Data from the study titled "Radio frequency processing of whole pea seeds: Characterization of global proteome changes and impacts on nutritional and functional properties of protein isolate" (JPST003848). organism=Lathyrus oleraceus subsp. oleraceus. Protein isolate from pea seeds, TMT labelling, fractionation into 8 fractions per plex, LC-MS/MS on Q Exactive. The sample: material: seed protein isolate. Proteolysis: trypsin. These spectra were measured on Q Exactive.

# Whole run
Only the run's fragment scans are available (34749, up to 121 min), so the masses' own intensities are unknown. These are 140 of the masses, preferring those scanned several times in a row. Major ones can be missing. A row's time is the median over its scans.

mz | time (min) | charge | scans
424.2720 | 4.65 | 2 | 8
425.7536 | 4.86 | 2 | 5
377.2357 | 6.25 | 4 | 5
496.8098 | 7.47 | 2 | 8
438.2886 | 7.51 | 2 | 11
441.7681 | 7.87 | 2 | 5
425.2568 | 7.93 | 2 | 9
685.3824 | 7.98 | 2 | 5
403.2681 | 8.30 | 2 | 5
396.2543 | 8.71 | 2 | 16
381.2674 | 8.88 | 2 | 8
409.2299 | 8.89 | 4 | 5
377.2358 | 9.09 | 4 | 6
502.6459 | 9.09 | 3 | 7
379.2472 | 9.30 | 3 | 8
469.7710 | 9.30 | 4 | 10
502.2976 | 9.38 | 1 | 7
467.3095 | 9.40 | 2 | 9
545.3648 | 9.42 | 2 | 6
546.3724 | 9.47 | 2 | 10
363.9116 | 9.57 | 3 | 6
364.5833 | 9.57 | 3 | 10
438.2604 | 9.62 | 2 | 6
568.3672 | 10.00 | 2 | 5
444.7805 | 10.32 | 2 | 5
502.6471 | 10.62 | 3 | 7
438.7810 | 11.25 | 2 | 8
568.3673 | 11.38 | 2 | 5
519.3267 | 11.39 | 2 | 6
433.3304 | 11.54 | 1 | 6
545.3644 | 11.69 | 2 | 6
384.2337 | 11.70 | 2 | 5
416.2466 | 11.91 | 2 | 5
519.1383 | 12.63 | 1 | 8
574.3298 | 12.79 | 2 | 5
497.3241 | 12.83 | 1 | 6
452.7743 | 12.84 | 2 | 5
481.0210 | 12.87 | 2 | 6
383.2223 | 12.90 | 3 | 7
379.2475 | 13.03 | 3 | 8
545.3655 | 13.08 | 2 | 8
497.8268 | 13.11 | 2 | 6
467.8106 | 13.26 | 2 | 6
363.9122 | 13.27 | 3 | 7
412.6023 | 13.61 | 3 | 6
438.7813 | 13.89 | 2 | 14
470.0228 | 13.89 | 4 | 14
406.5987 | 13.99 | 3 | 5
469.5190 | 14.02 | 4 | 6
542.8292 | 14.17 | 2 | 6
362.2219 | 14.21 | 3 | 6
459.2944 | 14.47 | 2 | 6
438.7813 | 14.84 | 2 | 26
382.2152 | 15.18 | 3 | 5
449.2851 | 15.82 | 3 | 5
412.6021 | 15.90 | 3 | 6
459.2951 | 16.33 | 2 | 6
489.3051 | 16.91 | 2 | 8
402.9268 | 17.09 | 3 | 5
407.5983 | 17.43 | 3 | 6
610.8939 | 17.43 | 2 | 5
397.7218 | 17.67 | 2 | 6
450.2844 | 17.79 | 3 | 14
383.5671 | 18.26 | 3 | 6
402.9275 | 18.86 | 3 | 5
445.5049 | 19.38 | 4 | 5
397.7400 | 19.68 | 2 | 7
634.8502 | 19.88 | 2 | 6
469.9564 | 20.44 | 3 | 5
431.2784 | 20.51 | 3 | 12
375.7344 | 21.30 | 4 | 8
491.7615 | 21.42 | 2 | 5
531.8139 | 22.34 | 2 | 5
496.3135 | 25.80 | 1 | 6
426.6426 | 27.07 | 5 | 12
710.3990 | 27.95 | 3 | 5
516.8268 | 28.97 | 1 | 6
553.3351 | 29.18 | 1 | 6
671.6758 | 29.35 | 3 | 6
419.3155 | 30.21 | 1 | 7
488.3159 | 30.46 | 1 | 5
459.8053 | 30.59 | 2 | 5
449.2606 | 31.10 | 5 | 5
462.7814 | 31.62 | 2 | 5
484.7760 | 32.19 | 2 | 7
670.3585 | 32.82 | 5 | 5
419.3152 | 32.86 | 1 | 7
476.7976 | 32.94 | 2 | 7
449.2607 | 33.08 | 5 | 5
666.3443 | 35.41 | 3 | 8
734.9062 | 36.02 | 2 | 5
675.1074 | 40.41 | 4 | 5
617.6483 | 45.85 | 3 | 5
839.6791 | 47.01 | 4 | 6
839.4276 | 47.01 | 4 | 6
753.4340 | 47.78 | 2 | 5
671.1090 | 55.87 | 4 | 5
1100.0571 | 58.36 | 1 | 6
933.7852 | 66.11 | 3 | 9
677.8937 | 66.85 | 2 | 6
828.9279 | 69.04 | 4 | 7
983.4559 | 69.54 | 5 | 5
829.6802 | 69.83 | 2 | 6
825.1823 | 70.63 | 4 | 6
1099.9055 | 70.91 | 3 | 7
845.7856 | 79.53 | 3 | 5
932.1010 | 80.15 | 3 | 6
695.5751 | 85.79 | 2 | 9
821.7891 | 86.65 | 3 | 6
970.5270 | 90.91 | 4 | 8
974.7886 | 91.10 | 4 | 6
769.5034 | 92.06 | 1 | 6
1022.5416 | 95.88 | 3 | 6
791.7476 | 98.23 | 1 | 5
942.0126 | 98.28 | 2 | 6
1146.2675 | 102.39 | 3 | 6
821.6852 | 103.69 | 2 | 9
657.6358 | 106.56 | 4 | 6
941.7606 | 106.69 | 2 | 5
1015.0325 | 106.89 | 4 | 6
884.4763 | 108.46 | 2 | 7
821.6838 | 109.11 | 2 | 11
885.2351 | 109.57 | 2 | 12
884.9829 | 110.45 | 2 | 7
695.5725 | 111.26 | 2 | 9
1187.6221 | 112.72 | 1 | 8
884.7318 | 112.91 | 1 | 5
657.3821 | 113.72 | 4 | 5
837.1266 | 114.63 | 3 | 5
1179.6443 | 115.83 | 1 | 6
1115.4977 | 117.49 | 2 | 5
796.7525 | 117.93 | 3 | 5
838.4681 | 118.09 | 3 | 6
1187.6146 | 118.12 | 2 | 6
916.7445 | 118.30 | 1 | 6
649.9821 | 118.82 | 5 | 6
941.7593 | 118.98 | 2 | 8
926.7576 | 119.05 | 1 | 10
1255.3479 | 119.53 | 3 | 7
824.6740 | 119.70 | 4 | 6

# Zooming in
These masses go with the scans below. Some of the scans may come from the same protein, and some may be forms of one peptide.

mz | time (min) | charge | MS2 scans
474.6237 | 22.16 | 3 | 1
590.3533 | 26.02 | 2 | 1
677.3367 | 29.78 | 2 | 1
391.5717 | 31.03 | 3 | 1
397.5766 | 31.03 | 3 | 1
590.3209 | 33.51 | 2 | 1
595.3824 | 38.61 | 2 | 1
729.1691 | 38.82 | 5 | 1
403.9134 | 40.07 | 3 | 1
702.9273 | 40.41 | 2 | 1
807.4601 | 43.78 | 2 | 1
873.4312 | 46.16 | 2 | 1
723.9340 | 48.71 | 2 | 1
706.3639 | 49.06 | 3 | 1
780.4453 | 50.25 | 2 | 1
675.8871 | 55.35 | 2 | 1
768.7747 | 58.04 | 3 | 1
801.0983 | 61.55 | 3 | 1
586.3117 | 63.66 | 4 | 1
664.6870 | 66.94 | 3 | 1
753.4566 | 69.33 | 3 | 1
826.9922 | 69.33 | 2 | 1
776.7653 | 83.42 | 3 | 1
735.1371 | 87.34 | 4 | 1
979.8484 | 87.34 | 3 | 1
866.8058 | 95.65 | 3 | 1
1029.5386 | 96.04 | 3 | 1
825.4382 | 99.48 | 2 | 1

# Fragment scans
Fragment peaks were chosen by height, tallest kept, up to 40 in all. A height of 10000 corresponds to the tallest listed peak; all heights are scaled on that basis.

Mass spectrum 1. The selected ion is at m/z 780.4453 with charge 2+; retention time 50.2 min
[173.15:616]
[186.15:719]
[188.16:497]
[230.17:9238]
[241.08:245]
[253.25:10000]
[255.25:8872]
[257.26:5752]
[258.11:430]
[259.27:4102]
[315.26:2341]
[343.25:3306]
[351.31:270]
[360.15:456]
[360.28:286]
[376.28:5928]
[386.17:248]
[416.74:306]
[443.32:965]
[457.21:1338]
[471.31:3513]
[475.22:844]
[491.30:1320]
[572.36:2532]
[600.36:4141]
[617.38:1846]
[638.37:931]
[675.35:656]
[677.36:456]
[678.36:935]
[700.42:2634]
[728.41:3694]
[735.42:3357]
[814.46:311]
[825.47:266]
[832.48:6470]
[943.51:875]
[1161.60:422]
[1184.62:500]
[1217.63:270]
Matches:
1) (tmt)-LQEQPPFDK(tmt) - 99%
Interpreted peaks: 376.28: y1 | 491.30: y2 | 638.37: y3 | 735.42: y4 | 832.48: y5 | 416.74: y5^2 | 1217.63: y8 | 343.25: b1 | 471.31: b2 | 600.36: b3 | 728.41: b4 | 825.47: b5 | 1184.62: b8 | 814.46: y5-18 | 943.51: y6-17 | 315.26: a1 | 443.32: a2 | 572.36: a3 | 700.42: a4 | 258.11: internal QE | 360.15: internal PFD | 386.17: internal QEQ | 457.21: internal PPFD | 230.17: tag ion

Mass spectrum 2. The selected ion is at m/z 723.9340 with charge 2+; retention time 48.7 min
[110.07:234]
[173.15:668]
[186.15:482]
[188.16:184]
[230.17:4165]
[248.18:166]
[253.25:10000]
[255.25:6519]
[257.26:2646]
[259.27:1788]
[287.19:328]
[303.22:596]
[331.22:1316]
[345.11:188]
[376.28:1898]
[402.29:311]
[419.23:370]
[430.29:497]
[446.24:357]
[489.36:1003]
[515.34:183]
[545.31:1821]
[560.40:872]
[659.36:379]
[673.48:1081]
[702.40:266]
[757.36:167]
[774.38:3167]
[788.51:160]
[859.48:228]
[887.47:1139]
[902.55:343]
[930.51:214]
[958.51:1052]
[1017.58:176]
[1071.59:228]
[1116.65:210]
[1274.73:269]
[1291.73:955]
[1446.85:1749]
Matches:
1) (tmt)-TVDNDLALK(tmt) - 99%
Interpreted peaks: 376.28: y1 | 489.36: y2 | 560.40: y3 | 673.48: y4 | 788.51: y5 | 902.55: y6 | 1017.58: y7 | 1116.65: y8 | 331.22: b1 | 430.29: b2 | 545.31: b3 | 659.36: b4 | 774.38: b5 | 887.47: b6 | 958.51: b7 | 1071.59: b8 | 757.36: b5-17 | 303.22: a1 | 402.29: a2 | 859.48: a6 | 930.51: a7 | 1446.85: parent | 345.11: internal DND | 230.17: tag ion

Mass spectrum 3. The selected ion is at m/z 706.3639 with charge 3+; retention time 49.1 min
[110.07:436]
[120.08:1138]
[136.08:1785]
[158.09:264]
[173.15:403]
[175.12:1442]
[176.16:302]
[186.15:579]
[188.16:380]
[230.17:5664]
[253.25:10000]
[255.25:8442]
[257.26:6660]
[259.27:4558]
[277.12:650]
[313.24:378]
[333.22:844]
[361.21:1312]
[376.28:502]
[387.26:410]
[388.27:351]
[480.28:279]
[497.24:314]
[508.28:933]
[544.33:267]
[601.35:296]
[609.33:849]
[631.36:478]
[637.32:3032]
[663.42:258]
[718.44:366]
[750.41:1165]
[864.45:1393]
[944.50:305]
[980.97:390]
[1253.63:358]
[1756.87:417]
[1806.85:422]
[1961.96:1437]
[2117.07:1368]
Matches:
1) (tmt)-MFEINYENEK(tmt)GER - 99%
Interpreted peaks: 175.12: y1 | 718.44: y4 | 1253.63: y8 | 361.21: b1 | 508.28: b2 | 637.32: b3 | 750.41: b4 | 864.45: b5 | 158.09: y1-17 | 944.50: y6-17 | 333.22: a1 | 480.28: a2 | 609.33: a3 | 2117.07: parent | 544.33: internal EK(tmt)G | 601.35: internal NEK(tmt) | 120.08: immonium F | 136.08: immonium Y | 230.17: tag ion

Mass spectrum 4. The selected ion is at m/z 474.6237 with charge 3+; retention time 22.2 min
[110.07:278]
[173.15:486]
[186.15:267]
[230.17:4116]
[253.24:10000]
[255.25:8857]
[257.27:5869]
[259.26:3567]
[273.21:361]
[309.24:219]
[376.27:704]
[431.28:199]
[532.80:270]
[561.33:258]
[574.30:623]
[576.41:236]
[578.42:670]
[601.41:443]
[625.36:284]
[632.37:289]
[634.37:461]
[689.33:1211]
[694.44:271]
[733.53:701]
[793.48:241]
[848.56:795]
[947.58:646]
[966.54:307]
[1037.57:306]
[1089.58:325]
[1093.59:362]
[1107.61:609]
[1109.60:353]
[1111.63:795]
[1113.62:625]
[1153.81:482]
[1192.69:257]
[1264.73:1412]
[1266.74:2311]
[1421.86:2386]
Matches:
1) (tmt)-AGTDDK(tmt)K(tmt) - 90%
Interpreted peaks: 376.27: y1 | 733.53: y2 | 848.56: y3 | 561.33: y6^2 | 574.30: b4 | 689.33: b5 | 273.21: a1 | 431.28: a3 | 1421.86: parent | 230.17: tag ion

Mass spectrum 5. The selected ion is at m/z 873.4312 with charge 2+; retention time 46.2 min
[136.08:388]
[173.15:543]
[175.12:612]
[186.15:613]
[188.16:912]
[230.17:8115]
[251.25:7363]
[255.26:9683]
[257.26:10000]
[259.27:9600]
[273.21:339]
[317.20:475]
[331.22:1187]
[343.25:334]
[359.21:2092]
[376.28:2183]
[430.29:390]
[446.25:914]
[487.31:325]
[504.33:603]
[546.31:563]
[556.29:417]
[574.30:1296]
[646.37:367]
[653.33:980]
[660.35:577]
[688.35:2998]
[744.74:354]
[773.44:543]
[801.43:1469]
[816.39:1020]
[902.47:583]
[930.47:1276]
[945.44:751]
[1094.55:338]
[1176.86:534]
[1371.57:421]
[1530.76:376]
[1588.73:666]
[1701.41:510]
Matches:
1) [+229.1629]-ESQNLEYC[+45.9877]QK[+229.1629] - 90%
Interpreted peaks: 376.28: y1 | 504.33: y2 | 653.33: y3 | 816.39: y4 | 945.44: y5 | 359.21: b1 | 446.25: b2 | 574.30: b3 | 688.35: b4 | 801.43: b5 | 930.47: b6 | 487.31: y2-17 | 556.29: b3-18 | 331.22: a1 | 546.31: a3 | 660.35: a4 | 773.44: a5 | 902.47: a6 | 136.08: immonium Y | 230.17: tag ion

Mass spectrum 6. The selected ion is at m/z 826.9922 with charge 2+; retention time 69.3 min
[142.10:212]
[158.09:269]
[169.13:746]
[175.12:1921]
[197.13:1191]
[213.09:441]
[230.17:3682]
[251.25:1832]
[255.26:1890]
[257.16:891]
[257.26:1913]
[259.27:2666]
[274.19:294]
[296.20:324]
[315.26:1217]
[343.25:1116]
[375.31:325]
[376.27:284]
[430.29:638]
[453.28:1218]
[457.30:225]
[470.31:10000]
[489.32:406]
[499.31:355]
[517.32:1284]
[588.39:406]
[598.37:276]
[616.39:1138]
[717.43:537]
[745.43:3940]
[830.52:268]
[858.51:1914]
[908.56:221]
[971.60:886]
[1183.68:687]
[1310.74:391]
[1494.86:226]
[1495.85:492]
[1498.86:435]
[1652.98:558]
Matches:
1) (tmt)-ISSVEILPDPVVR - 99%
Interpreted peaks: 175.12: y1 | 274.19: y2 | 470.31: y4 | 908.56: y8 | 1310.74: y12 | 343.25: b1 | 430.29: b2 | 517.32: b3 | 616.39: b4 | 745.43: b5 | 858.51: b6 | 971.60: b7 | 1183.68: b9 | 158.09: y1-17 | 257.16: y2-17 | 453.28: y4-17 | 499.31: b3-18 | 598.37: b4-18 | 315.26: a1 | 489.32: a3 | 588.39: a4 | 717.43: a5 | 830.52: a6 | 1652.98: parent | 169.13: internal PV-28 | 197.13: internal PV | 213.09: internal PD | 296.20: internal PVV | 230.17: tag ion

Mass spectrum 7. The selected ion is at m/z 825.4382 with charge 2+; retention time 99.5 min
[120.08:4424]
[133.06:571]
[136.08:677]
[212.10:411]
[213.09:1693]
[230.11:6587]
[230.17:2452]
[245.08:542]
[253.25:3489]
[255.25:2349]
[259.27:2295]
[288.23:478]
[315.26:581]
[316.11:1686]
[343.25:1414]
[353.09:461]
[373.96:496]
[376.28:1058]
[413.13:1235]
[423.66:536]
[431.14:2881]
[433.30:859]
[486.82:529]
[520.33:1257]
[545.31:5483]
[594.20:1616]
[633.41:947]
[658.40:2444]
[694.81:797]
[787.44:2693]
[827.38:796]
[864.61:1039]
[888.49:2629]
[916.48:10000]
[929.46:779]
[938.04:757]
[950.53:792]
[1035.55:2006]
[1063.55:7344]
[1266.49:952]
Matches:
1) (tmt)-LSDIEEFILMPN - 99%
Interpreted peaks: 133.06: y1 | 230.11: y2 | 343.25: b1 | 545.31: b3 | 658.40: b4 | 787.44: b5 | 916.48: b6 | 1063.55: b7 | 212.10: y2-18 | 213.09: y2-17 | 315.26: a1 | 888.49: a6 | 1035.55: a7 | 120.08: immonium F | 230.17: tag ion

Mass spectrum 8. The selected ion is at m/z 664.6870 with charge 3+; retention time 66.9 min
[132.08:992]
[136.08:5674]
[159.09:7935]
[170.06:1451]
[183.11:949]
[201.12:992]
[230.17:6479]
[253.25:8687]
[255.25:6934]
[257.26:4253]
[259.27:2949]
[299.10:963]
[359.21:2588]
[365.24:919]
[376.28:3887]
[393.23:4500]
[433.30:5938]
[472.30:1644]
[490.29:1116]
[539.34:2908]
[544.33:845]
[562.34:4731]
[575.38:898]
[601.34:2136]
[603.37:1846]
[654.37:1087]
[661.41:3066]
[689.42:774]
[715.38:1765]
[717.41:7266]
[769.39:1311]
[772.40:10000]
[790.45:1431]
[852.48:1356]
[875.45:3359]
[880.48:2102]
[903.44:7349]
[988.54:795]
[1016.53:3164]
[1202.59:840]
Matches:
1) (tmt)-EIENGMLWEVEGK(tmt) - 99%
Interpreted peaks: 376.28: y1 | 433.30: y2 | 562.34: y3 | 661.41: y4 | 790.45: y5 | 359.21: b1 | 472.30: b2 | 601.34: b3 | 715.38: b4 | 772.40: b5 | 903.44: b6 | 1016.53: b7 | 544.33: y3-18 | 875.45: a6 | 988.54: a7 | 159.09: immonium W | 230.17: tag ion
Probably mixed in: (tmt)-YPINYIEVDDYK(tmt), charge 3, m/z 664.02; its peaks: 490.29: b2 | 539.34: y2 | 603.37: b3 | 654.37: y3 | 717.41: b4 | 769.39: y4 | 880.48: b5

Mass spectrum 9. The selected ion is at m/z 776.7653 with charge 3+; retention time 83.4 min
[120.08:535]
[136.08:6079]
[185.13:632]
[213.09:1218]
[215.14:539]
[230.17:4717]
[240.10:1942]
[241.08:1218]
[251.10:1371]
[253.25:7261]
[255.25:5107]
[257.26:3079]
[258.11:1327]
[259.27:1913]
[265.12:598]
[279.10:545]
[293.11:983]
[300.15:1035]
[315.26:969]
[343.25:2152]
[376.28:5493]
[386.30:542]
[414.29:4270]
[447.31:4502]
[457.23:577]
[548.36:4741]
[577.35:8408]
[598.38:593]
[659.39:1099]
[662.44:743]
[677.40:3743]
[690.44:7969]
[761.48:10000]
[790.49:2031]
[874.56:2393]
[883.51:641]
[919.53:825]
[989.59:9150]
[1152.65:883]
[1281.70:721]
Matches:
1) (tmt)-LAYIALDYEQELETAK(tmt) - 99%
Interpreted peaks: 376.28: y1 | 447.31: y2 | 548.36: y3 | 677.40: y4 | 790.49: y5 | 919.53: y6 | 343.25: b1 | 414.29: b2 | 577.35: b3 | 690.44: b4 | 761.48: b5 | 874.56: b6 | 989.59: b7 | 1152.65: b8 | 1281.70: b9 | 659.39: y4-18 | 315.26: a1 | 386.30: a2 | 662.44: a4 | 185.13: internal IA | 240.10: internal EQ-18 | 251.10: internal DY-28 | 258.11: internal EQ | 265.12: internal YE-28 | 279.10: internal DY | 293.11: internal YE | 300.15: internal ALD | 136.08: immonium Y | 230.17: tag ion

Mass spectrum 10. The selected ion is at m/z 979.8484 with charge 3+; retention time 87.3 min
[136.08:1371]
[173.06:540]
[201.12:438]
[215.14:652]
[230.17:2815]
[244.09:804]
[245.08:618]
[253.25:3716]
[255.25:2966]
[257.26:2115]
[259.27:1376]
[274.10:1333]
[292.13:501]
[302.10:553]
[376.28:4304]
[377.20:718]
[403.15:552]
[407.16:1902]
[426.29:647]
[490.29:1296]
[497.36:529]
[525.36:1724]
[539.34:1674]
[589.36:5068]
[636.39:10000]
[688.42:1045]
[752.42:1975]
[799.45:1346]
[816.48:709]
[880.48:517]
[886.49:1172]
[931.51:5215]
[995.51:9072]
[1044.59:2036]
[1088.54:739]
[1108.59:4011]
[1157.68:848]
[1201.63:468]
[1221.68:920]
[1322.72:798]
Matches:
1) (tmt)-M(ox)LVYQDLLTGDELLSDSYPYK(tmt) - 99%
Interpreted peaks: 376.28: y1 | 539.34: y2 | 636.39: y3 | 799.45: y4 | 886.49: y5 | 1088.54: y7 | 1201.63: y8 | 377.20: b1 | 490.29: b2 | 589.36: b3 | 752.42: b4 | 880.48: b5 | 995.51: b6 | 1108.59: b7 | 1221.68: b8 | 1322.72: b9 | 426.29: b2-64 | 525.36: b3-64 | 688.42: b4-64 | 816.48: b5-64 | 931.51: b6-64 | 1044.59: b7-64 | 1157.68: b8-64 | 173.06: internal GD | 201.12: internal LS | 215.14: internal LT | 244.09: internal QD | 245.08: internal DE | 274.10: internal TGD | 292.13: internal YQ | 302.10: internal GDE | 403.15: internal TGDE | 407.16: internal YQD | 136.08: immonium Y | 230.17: tag ion

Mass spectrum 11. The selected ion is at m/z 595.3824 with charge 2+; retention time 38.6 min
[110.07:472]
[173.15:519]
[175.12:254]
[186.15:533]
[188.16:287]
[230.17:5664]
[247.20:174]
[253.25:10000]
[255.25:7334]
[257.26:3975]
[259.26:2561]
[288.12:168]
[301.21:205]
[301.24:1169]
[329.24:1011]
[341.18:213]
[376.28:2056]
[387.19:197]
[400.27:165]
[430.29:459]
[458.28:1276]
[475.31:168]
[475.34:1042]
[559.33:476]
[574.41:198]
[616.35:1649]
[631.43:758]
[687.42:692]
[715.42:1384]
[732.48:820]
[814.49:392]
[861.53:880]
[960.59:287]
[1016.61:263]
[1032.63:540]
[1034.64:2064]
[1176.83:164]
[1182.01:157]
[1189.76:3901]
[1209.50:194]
Matches:
1) (tmt)-VETGVVK(tmt) - 90%
Interpreted peaks: 376.28: y1 | 475.34: y2 | 574.41: y3 | 631.43: y4 | 732.48: y5 | 861.53: y6 | 329.24: b1 | 458.28: b2 | 559.33: b3 | 616.35: b4 | 715.42: b5 | 814.49: b6 | 301.24: a1 | 430.29: a2 | 687.42: a5 | 1189.76: parent | 288.12: internal ETG | 387.19: internal ETGV | 230.17: tag ion

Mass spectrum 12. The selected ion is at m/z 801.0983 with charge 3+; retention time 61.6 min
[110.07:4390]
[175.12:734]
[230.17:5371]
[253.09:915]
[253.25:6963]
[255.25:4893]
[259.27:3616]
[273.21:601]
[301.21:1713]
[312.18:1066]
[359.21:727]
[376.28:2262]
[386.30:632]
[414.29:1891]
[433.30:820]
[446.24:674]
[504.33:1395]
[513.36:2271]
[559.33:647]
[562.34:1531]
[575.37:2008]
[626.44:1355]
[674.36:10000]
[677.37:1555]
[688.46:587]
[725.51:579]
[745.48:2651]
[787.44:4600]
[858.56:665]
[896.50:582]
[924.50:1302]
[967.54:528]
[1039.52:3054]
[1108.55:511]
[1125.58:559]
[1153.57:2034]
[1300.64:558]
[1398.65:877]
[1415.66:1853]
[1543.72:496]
Matches:
1) (tmt)-ESIDLHDNFDQIGLAQK(tmt) - 99%
Interpreted peaks: 376.28: y1 | 504.33: y2 | 575.37: y3 | 688.46: y4 | 745.48: y5 | 858.56: y6 | 359.21: b1 | 446.24: b2 | 559.33: b3 | 674.36: b4 | 787.44: b5 | 924.50: b6 | 1039.52: b7 | 1153.57: b8 | 1300.64: b9 | 1415.66: b10 | 1543.72: b11 | 1398.65: b10-17 | 896.50: a6 | 1125.58: a8 | 253.09: internal HD | 110.07: immonium H | 230.17: tag ion

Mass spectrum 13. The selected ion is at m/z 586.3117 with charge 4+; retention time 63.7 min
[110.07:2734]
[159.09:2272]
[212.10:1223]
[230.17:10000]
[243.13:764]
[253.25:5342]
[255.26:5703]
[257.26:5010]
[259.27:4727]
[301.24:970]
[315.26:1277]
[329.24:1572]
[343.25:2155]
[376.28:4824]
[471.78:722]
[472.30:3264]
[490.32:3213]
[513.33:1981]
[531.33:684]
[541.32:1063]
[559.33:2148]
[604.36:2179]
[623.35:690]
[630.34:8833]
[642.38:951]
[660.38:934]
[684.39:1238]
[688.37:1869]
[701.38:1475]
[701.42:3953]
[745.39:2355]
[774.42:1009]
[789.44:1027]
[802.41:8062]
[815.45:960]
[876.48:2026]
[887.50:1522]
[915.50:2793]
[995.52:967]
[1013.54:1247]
Matches:
1) (tmt)-VWDALTGDELHSFEHK(tmt) - 99%
Interpreted peaks: 376.28: y1 | 513.33: y2 | 642.38: y3 | 789.44: y4 | 876.48: y5 | 1013.54: y6 | 329.24: b1 | 630.34: b3 | 701.38: b4 | 995.52: y6-18 | 301.24: a1 | 110.07: immonium H | 159.09: immonium W | 230.17: tag ion

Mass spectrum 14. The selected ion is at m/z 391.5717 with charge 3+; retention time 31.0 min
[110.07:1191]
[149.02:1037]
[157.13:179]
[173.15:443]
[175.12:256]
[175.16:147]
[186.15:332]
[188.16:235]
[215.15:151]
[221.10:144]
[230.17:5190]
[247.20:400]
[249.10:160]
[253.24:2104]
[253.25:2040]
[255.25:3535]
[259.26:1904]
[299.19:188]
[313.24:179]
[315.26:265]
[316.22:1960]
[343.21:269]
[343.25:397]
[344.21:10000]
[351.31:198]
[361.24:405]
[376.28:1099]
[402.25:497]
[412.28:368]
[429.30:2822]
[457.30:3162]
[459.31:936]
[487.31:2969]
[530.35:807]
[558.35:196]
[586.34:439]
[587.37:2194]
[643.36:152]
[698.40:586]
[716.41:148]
Matches:
1) (tmt)-NIEGAT(-h2o)K(tmt) - 90%
Interpreted peaks: 376.28: y1 | 459.31: y2 | 530.35: y3 | 587.37: y4 | 716.41: y5 | 344.21: b1 | 457.30: b2 | 586.34: b3 | 643.36: b4 | 698.40: y5-18 | 316.22: a1 | 429.30: a2 | 558.35: a3 | 230.17: tag ion

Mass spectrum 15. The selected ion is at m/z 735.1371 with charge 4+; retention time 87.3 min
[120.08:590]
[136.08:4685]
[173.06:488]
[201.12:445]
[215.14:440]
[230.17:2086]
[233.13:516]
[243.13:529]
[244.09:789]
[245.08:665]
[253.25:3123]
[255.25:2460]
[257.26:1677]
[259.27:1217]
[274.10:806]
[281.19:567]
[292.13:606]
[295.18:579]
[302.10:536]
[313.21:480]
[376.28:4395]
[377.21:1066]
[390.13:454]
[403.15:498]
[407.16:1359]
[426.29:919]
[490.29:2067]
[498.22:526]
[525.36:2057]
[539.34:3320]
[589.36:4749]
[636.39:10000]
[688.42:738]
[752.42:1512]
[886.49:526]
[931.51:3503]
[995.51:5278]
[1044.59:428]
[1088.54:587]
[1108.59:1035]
Same neutral mass as scan 10, at another charge and at about the same time. Shared peaks include that scan's b4, b6, b7, y1, y2, y3, y5 and y7.
Matches:
1) (tmt)-M(ox)LVYQDLLTGDELLSDSYPYK(tmt) - 99%
Interpreted peaks: 376.28: y1 | 539.34: y2 | 636.39: y3 | 886.49: y5 | 1088.54: y7 | 377.21: b1 | 490.29: b2 | 589.36: b3 | 752.42: b4 | 995.51: b6 | 1108.59: b7 | 426.29: b2-64 | 525.36: b3-64 | 688.42: b4-64 | 931.51: b6-64 | 1044.59: b7-64 | 173.06: internal GD | 201.12: internal LS | 215.14: internal LT | 243.13: internal EL | 244.09: internal QD | 245.08: internal DE | 274.10: internal TGD | 292.13: internal YQ | 302.10: internal GDE | 403.15: internal TGDE | 407.16: internal YQD | 136.08: immonium Y | 230.17: tag ion

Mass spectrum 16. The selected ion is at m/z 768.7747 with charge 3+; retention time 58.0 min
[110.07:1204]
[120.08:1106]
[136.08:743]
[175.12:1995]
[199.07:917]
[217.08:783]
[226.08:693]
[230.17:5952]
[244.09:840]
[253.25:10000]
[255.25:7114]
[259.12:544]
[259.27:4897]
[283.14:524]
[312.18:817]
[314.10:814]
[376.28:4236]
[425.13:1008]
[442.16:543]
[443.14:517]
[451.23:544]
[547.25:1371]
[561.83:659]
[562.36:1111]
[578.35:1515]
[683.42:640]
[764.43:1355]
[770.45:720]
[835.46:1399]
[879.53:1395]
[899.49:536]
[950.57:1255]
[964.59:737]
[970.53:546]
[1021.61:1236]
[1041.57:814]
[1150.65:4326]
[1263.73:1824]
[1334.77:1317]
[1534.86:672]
Matches:
1) (tmt)-YK(tmt)EAAELAAESPQGILR - 99%
Interpreted peaks: 175.12: y1 | 683.42: y6 | 770.45: y7 | 899.49: y8 | 970.53: y9 | 1041.57: y10 | 879.53: b3 | 950.57: b4 | 1021.61: b5 | 1150.65: b6 | 1263.73: b7 | 1334.77: b8 | 1534.86: b10 | 283.14: internal PQG | 136.08: immonium Y | 230.17: tag ion

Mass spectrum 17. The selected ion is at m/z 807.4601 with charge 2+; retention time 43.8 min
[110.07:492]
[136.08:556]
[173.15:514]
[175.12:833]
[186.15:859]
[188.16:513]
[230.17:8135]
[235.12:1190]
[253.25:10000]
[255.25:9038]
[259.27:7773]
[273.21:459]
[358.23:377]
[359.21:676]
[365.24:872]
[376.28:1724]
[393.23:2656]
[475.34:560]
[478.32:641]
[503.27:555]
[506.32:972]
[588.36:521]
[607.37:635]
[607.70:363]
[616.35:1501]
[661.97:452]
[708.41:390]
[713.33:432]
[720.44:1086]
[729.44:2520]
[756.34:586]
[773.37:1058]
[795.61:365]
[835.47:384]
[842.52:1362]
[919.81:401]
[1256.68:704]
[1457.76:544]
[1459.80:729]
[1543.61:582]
Matches:
1) (tmt)-YITTADGSTVK(tmt) - 95%
Interpreted peaks: 376.28: y1 | 475.34: y2 | 720.44: y5 | 835.47: y6 | 393.23: b1 | 506.32: b2 | 607.37: b3 | 708.41: b4 | 365.24: a1 | 478.32: a2 | 136.08: immonium Y | 230.17: tag ion

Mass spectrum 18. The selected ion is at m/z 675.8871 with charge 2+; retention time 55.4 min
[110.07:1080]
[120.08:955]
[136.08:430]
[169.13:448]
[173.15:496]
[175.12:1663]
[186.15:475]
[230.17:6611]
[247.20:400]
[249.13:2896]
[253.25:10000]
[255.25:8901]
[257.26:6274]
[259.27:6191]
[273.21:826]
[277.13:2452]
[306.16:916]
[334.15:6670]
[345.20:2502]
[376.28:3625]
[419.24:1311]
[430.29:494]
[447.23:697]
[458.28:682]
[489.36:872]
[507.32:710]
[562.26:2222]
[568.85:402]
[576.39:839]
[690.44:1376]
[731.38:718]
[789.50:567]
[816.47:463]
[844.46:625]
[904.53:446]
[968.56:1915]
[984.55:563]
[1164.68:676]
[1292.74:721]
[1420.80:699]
Matches:
1) (tmt)-DLTDGLMK(tmt) - 90%
Interpreted peaks: 376.28: y1 | 507.32: y2 | 345.20: b1 | 458.28: b2 | 731.38: b5 | 844.46: b6 | 430.29: a2 | 816.47: a6 | 230.17: tag ion

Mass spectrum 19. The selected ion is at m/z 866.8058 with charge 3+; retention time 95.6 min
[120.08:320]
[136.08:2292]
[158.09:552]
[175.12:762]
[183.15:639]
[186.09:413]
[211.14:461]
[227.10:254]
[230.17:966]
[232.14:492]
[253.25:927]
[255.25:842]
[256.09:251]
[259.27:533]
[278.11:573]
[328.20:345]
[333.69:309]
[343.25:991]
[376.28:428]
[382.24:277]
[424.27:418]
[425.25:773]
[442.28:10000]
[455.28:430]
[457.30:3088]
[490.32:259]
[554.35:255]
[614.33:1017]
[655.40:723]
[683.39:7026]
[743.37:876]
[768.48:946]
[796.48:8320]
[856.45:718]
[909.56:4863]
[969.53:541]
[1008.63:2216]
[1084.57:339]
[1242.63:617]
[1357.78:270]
Matches:
1) (tmt)-LNPELLVYNAGTDILEGDPLGR - 99%
Interpreted peaks: 175.12: y1 | 232.14: y2 | 442.28: y4 | 614.33: y6 | 743.37: y7 | 856.45: y8 | 969.53: y9 | 1084.57: y10 | 1242.63: y12 | 343.25: b1 | 457.30: b2 | 554.35: b3 | 683.39: b4 | 796.48: b5 | 909.56: b6 | 1008.63: b7 | 158.09: y1-17 | 328.20: y3-17 | 424.27: y4-18 | 425.25: y4-17 | 655.40: a4 | 768.48: a5 | 183.15: internal PL-28 | 186.09: internal NA | 211.14: internal PL | 227.10: internal PE | 278.11: internal YN | 455.28: internal ELLV | 136.08: immonium Y | 230.17: tag ion

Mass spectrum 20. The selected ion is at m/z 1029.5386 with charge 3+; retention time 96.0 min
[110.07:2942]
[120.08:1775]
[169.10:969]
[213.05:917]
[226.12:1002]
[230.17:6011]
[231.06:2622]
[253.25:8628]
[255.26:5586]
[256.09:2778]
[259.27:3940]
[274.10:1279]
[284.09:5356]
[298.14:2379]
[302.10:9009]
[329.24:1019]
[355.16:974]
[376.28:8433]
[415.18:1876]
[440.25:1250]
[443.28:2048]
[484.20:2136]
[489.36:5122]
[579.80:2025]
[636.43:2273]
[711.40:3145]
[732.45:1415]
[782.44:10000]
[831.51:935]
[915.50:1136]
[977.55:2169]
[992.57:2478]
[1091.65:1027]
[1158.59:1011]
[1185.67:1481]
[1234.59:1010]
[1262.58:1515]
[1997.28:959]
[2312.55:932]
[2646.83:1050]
Matches:
1) [+229.1629]-VNPGNAPLVVGQLLDDEC[+45.9877]PEDFIK[+229.1629] - 90%
Interpreted peaks: 376.28: y1 | 489.36: y2 | 636.43: y3 | 977.55: y6 | 329.24: b1 | 443.28: b2 | 711.40: b5 | 782.44: b6 | 992.57: b8 | 1091.65: b9 | 120.08: immonium F | 230.17: tag ion

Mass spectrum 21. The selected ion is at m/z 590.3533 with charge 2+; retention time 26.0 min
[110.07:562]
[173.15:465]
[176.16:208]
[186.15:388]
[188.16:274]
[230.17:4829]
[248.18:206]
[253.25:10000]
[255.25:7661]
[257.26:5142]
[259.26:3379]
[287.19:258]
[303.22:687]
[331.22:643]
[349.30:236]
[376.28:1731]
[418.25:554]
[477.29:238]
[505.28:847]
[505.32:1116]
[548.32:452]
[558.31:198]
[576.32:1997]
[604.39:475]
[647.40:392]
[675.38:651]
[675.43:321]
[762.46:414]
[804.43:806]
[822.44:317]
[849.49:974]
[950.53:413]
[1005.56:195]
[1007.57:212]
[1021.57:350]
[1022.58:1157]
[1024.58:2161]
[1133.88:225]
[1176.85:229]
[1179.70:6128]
Matches:
1) (tmt)-TSSAVEK(tmt) - 99%
Interpreted peaks: 376.28: y1 | 505.32: y2 | 604.39: y3 | 762.46: y5 | 849.49: y6 | 331.22: b1 | 418.25: b2 | 505.28: b3 | 576.32: b4 | 804.43: b6 | 558.31: b4-18 | 303.22: a1 | 477.29: a3 | 548.32: a4 | 1179.70: parent | 230.17: tag ion

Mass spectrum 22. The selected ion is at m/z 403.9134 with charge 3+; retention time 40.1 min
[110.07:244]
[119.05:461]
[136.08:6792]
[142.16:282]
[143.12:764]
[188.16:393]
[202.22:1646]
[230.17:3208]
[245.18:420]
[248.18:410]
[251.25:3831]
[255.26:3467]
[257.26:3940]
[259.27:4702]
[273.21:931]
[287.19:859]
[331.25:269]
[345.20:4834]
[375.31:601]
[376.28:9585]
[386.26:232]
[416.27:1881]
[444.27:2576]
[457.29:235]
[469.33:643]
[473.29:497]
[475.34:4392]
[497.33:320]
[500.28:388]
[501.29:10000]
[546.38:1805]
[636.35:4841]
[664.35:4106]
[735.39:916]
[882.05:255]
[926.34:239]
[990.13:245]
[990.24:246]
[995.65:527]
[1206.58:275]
Matches:
1) (tmt)-DVGYAVK(tmt) - 99%
Interpreted peaks: 376.28: y1 | 475.34: y2 | 546.38: y3 | 345.20: b1 | 444.27: b2 | 501.29: b3 | 664.35: b4 | 735.39: b5 | 416.27: a2 | 473.29: a3 | 636.35: a4 | 136.08: immonium Y | 230.17: tag ion

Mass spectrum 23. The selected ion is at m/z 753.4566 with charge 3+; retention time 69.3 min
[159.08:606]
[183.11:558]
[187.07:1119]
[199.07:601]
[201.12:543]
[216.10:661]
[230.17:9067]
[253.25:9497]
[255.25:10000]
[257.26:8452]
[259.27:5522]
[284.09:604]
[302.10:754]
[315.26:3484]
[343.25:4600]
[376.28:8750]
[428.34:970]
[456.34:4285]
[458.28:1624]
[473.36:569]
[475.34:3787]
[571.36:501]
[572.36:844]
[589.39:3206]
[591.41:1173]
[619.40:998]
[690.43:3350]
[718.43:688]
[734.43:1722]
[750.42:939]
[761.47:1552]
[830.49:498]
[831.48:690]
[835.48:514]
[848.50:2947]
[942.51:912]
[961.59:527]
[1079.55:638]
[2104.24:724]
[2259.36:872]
Matches:
1) (tmt)-IDIANADLVEEIK(tmt)K(tmt) - 90%
Interpreted peaks: 376.28: y1 | 343.25: b1 | 458.28: b2 | 571.36: b3 | 942.51: b7 | 315.26: a1 | 230.17: tag ion

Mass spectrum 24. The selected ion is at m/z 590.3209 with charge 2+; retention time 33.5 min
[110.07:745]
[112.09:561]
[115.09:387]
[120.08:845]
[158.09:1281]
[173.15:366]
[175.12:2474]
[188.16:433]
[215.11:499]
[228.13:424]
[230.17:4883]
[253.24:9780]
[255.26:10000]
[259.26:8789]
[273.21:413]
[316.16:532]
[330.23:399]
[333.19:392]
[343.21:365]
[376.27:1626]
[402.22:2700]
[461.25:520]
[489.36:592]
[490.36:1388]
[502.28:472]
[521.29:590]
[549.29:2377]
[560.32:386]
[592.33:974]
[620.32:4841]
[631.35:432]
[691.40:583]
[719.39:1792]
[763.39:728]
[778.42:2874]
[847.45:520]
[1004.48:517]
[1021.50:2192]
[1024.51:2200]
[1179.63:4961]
Matches:
1) (tmt)-GDFAVQTGR - 99%
Interpreted peaks: 175.12: y1 | 333.19: y3 | 461.25: y4 | 560.32: y5 | 631.35: y6 | 778.42: y7 | 402.22: b2 | 549.29: b3 | 620.32: b4 | 719.39: b5 | 847.45: b6 | 158.09: y1-17 | 215.11: y2-17 | 316.16: y3-17 | 521.29: a3 | 592.33: a4 | 691.40: a5 | 1179.63: parent | 112.09: immonium R-17 | 120.08: immonium F | 230.17: tag ion

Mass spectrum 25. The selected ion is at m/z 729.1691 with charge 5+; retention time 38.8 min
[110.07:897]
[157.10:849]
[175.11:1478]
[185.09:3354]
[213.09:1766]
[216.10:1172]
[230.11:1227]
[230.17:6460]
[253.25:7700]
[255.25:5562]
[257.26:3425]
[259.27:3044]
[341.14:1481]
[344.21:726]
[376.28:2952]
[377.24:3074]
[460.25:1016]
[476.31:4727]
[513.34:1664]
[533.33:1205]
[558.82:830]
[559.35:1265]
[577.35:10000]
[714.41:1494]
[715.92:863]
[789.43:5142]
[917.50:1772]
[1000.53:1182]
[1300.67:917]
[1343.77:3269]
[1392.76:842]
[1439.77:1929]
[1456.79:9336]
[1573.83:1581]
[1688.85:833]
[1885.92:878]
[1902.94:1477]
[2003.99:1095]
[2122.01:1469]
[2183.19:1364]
Matches:
1) (tmt)-FVTPDQTTTTNTTTTNDDDK(tmt)NGTSNHK(tmt) - 90%
Interpreted peaks: 376.28: y1 | 513.34: y2 | 714.41: y4 | 1343.77: y8 | 1573.83: y10 | 1688.85: y11 | 377.24: b1 | 476.31: b2 | 577.35: b3 | 789.43: b5 | 917.50: b6 | 559.35: b3-18 | 1000.53: b7-18 | 185.09: internal PD-28 | 213.09: internal PD | 216.10: internal TN | 230.11: internal QT | 341.14: internal PDQ | 110.07: immonium H | 230.17: tag ion

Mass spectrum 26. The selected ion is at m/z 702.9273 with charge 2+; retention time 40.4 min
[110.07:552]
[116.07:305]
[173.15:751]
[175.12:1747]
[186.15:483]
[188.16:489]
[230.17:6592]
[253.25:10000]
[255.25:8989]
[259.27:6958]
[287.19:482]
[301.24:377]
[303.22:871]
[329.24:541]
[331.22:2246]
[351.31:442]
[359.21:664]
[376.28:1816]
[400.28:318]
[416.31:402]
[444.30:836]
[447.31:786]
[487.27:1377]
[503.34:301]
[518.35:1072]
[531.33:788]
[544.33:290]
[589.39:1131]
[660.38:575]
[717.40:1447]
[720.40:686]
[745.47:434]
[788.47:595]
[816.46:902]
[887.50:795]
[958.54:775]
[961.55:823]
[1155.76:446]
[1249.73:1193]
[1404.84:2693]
Matches:
1) (tmt)-TISEGVAAAK(tmt) - 99%
Interpreted peaks: 376.28: y1 | 447.31: y2 | 518.35: y3 | 589.39: y4 | 745.47: y6 | 961.55: y8 | 331.22: b1 | 444.30: b2 | 531.33: b3 | 660.38: b4 | 717.40: b5 | 816.46: b6 | 887.50: b7 | 958.54: b8 | 303.22: a1 | 416.31: a2 | 503.34: a3 | 788.47: a6 | 1404.84: parent | 230.17: tag ion

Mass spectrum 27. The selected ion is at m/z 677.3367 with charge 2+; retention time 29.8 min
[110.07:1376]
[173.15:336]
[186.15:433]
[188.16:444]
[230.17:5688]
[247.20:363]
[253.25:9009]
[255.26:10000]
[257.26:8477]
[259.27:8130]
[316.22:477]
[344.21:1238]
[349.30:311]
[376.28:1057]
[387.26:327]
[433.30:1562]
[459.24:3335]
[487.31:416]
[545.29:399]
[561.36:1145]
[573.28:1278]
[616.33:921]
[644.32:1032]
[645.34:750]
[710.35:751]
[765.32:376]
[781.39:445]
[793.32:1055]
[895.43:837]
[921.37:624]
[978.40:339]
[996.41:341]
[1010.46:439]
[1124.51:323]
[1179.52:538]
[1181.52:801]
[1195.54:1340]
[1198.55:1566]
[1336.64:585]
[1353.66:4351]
Matches:
1) [+229.1629]-NDNAC[+45.9877]QGK[+229.1629] - 90%
Interpreted peaks: 376.28: y1 | 433.30: y2 | 561.36: y3 | 710.35: y4 | 781.39: y5 | 895.43: y6 | 1010.46: y7 | 344.21: b1 | 459.24: b2 | 573.28: b3 | 644.32: b4 | 793.32: b5 | 921.37: b6 | 978.40: b7 | 316.22: a1 | 545.29: a3 | 616.33: a4 | 765.32: a5 | 1353.66: parent | 230.17: tag ion

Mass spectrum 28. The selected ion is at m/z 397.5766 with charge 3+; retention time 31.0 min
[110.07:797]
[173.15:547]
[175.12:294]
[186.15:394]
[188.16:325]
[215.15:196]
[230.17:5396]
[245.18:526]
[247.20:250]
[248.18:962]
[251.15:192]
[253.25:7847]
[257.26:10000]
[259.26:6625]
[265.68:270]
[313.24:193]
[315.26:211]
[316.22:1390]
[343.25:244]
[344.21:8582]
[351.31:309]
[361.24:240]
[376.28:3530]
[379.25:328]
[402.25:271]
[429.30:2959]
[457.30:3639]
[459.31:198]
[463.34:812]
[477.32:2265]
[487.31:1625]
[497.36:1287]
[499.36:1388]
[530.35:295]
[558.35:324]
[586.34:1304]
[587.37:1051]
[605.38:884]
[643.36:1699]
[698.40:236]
Relative to scan 14, this peptide measures about 18.01 Da heavier. Recurring here: that scan's b1, b2, b3, b4 and y1. Shifted by that mass: scan 14's y2 to 477.32, y4 to 605.38.
Matches:
1) (tmt)-NIEGATK(tmt) - 99%
Interpreted peaks: 376.28: y1 | 477.32: y2 | 605.38: y4 | 344.21: b1 | 457.30: b2 | 586.34: b3 | 643.36: b4 | 459.31: y2-18 | 530.35: y3-18 | 265.68: y3-18^2 | 587.37: y4-18 | 316.22: a1 | 429.30: a2 | 558.35: a3 | 230.17: tag ion

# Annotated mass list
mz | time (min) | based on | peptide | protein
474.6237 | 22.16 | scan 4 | (tmt)-AGTDDK(tmt)K(tmt) | proline--tRNA ligase (A0A9D4XU55)
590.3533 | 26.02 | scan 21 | (tmt)-TSSAVEK(tmt) | Actin-3 (P46258)
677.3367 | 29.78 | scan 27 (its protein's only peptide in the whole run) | [+229.1629]-NDNAC[+45.9877]QGK[+229.1629] | CHI2 (rests on one peptide)
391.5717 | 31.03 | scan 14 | (tmt)-NIEGAT(-h2o)K(tmt) | TCTP
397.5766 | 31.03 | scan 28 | (tmt)-NIEGATK(tmt) | TCTP
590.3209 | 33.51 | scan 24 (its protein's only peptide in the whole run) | (tmt)-GDFAVQTGR | NDPK2 (rests on one peptide)
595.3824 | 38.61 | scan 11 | (tmt)-VETGVVK(tmt) | -
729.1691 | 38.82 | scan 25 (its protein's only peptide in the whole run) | (tmt)-FVTPDQTTTTNTTTTNDDDK(tmt)NGTSNHK(tmt) | Uncharacterized protein (A0A9D4XUM9) (rests on one peptide)
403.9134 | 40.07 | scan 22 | (tmt)-DVGYAVK(tmt) | MD-2-related lipid-recognition domain-containing protein (A0A9D4Y7C8)
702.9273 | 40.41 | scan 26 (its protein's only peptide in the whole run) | (tmt)-TISEGVAAAK(tmt) | Pectinesterase (A0A9D4ZS24) (rests on one peptide)
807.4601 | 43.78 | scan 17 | (tmt)-YITTADGSTVK(tmt) | Serine-threonine kinase receptor-associated protein (A0A9D4YMQ2)
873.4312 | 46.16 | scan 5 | [+229.1629]-ESQNLEYC[+45.9877]QK[+229.1629] | MD-2-related lipid-recognition domain-containing protein (A0A9D4Y7C8)
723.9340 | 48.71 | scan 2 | (tmt)-TVDNDLALK(tmt) | Clathrin heavy chain (A0A9D4Y8V1)
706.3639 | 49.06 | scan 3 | (tmt)-MFEINYENEK(tmt)GER | proline--tRNA ligase (A0A9D4XU55)
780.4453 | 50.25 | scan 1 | (tmt)-LQEQPPFDK(tmt) | TCTP
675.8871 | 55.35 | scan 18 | (tmt)-DLTDGLMK(tmt) | Actin-3 (P46258)
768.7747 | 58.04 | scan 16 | (tmt)-YK(tmt)EAAELAAESPQGILR | Clathrin heavy chain (A0A9D4Y8V1)
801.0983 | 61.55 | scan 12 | (tmt)-ESIDLHDNFDQIGLAQK(tmt) | Clathrin heavy chain (A0A9D4Y8V1)
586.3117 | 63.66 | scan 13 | (tmt)-VWDALTGDELHSFEHK(tmt) | Serine-threonine kinase receptor-associated protein (A0A9D4YMQ2)
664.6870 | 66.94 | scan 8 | (tmt)-EIENGMLWEVEGK(tmt) | TCTP
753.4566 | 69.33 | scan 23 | (tmt)-IDIANADLVEEIK(tmt)K(tmt) | proline--tRNA ligase (A0A9D4XU55)
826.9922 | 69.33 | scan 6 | (tmt)-ISSVEILPDPVVR | MD-2-related lipid-recognition domain-containing protein (A0A9D4Y7C8)
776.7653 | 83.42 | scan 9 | (tmt)-LAYIALDYEQELETAK(tmt) | Actin-3 (P46258)
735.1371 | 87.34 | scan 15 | (tmt)-M(ox)LVYQDLLTGDELLSDSYPYK(tmt) | TCTP
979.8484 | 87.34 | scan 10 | (tmt)-M(ox)LVYQDLLTGDELLSDSYPYK(tmt) | TCTP
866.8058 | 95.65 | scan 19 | (tmt)-LNPELLVYNAGTDILEGDPLGR | histone deacetylase (A0A9D4W001)
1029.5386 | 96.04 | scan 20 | [+229.1629]-VNPGNAPLVVGQLLDDEC[+45.9877]PEDFIK[+229.1629] | Clathrin heavy chain (A0A9D4Y8V1)
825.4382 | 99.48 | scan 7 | (tmt)-LSDIEEFILMPN | Clathrin heavy chain (A0A9D4Y8V1)

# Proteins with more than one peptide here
- Scans 1, 8, 10, 14, 15 and 28: 4 peptides of Translationally-controlled tumor protein homolog (TCTP, P50906). These scans cover residues 1-34, 75-83 and 112-118 of its 167 residues.
- Scans 2, 7, 12, 16 and 20: 5 peptides of Clathrin heavy chain (KIW84_021066, A0A9D4Y8V1). These scans cover residues 389-405, 481-489, 820-843, 1196-1207 and 1495-1511 of its 1703 residues.
- Scans 3, 4 and 23: 3 peptides of proline--tRNA ligase (KIW84_030807, A0A9D4XU55). These scans cover residues 2-8, 287-299 and 420-433 of its 533 residues.
- Scans 5, 6 and 22: 3 peptides of MD-2-related lipid-recognition domain-containing protein (KIW84_020799, A0A9D4Y7C8). These scans cover residues 30-59 of its 162 residues.
- Scans 9, 18 and 21: 3 peptides of Actin-3 (P46258). These scans cover residues 186-193 and 218-240 of its 377 residues.
- Scans 13 and 17: 2 peptides of Serine-threonine kinase receptor-associated protein (KIW84_010654, A0A9D4YMQ2). These scans cover residues 87-102 and 201-211 of its 352 residues.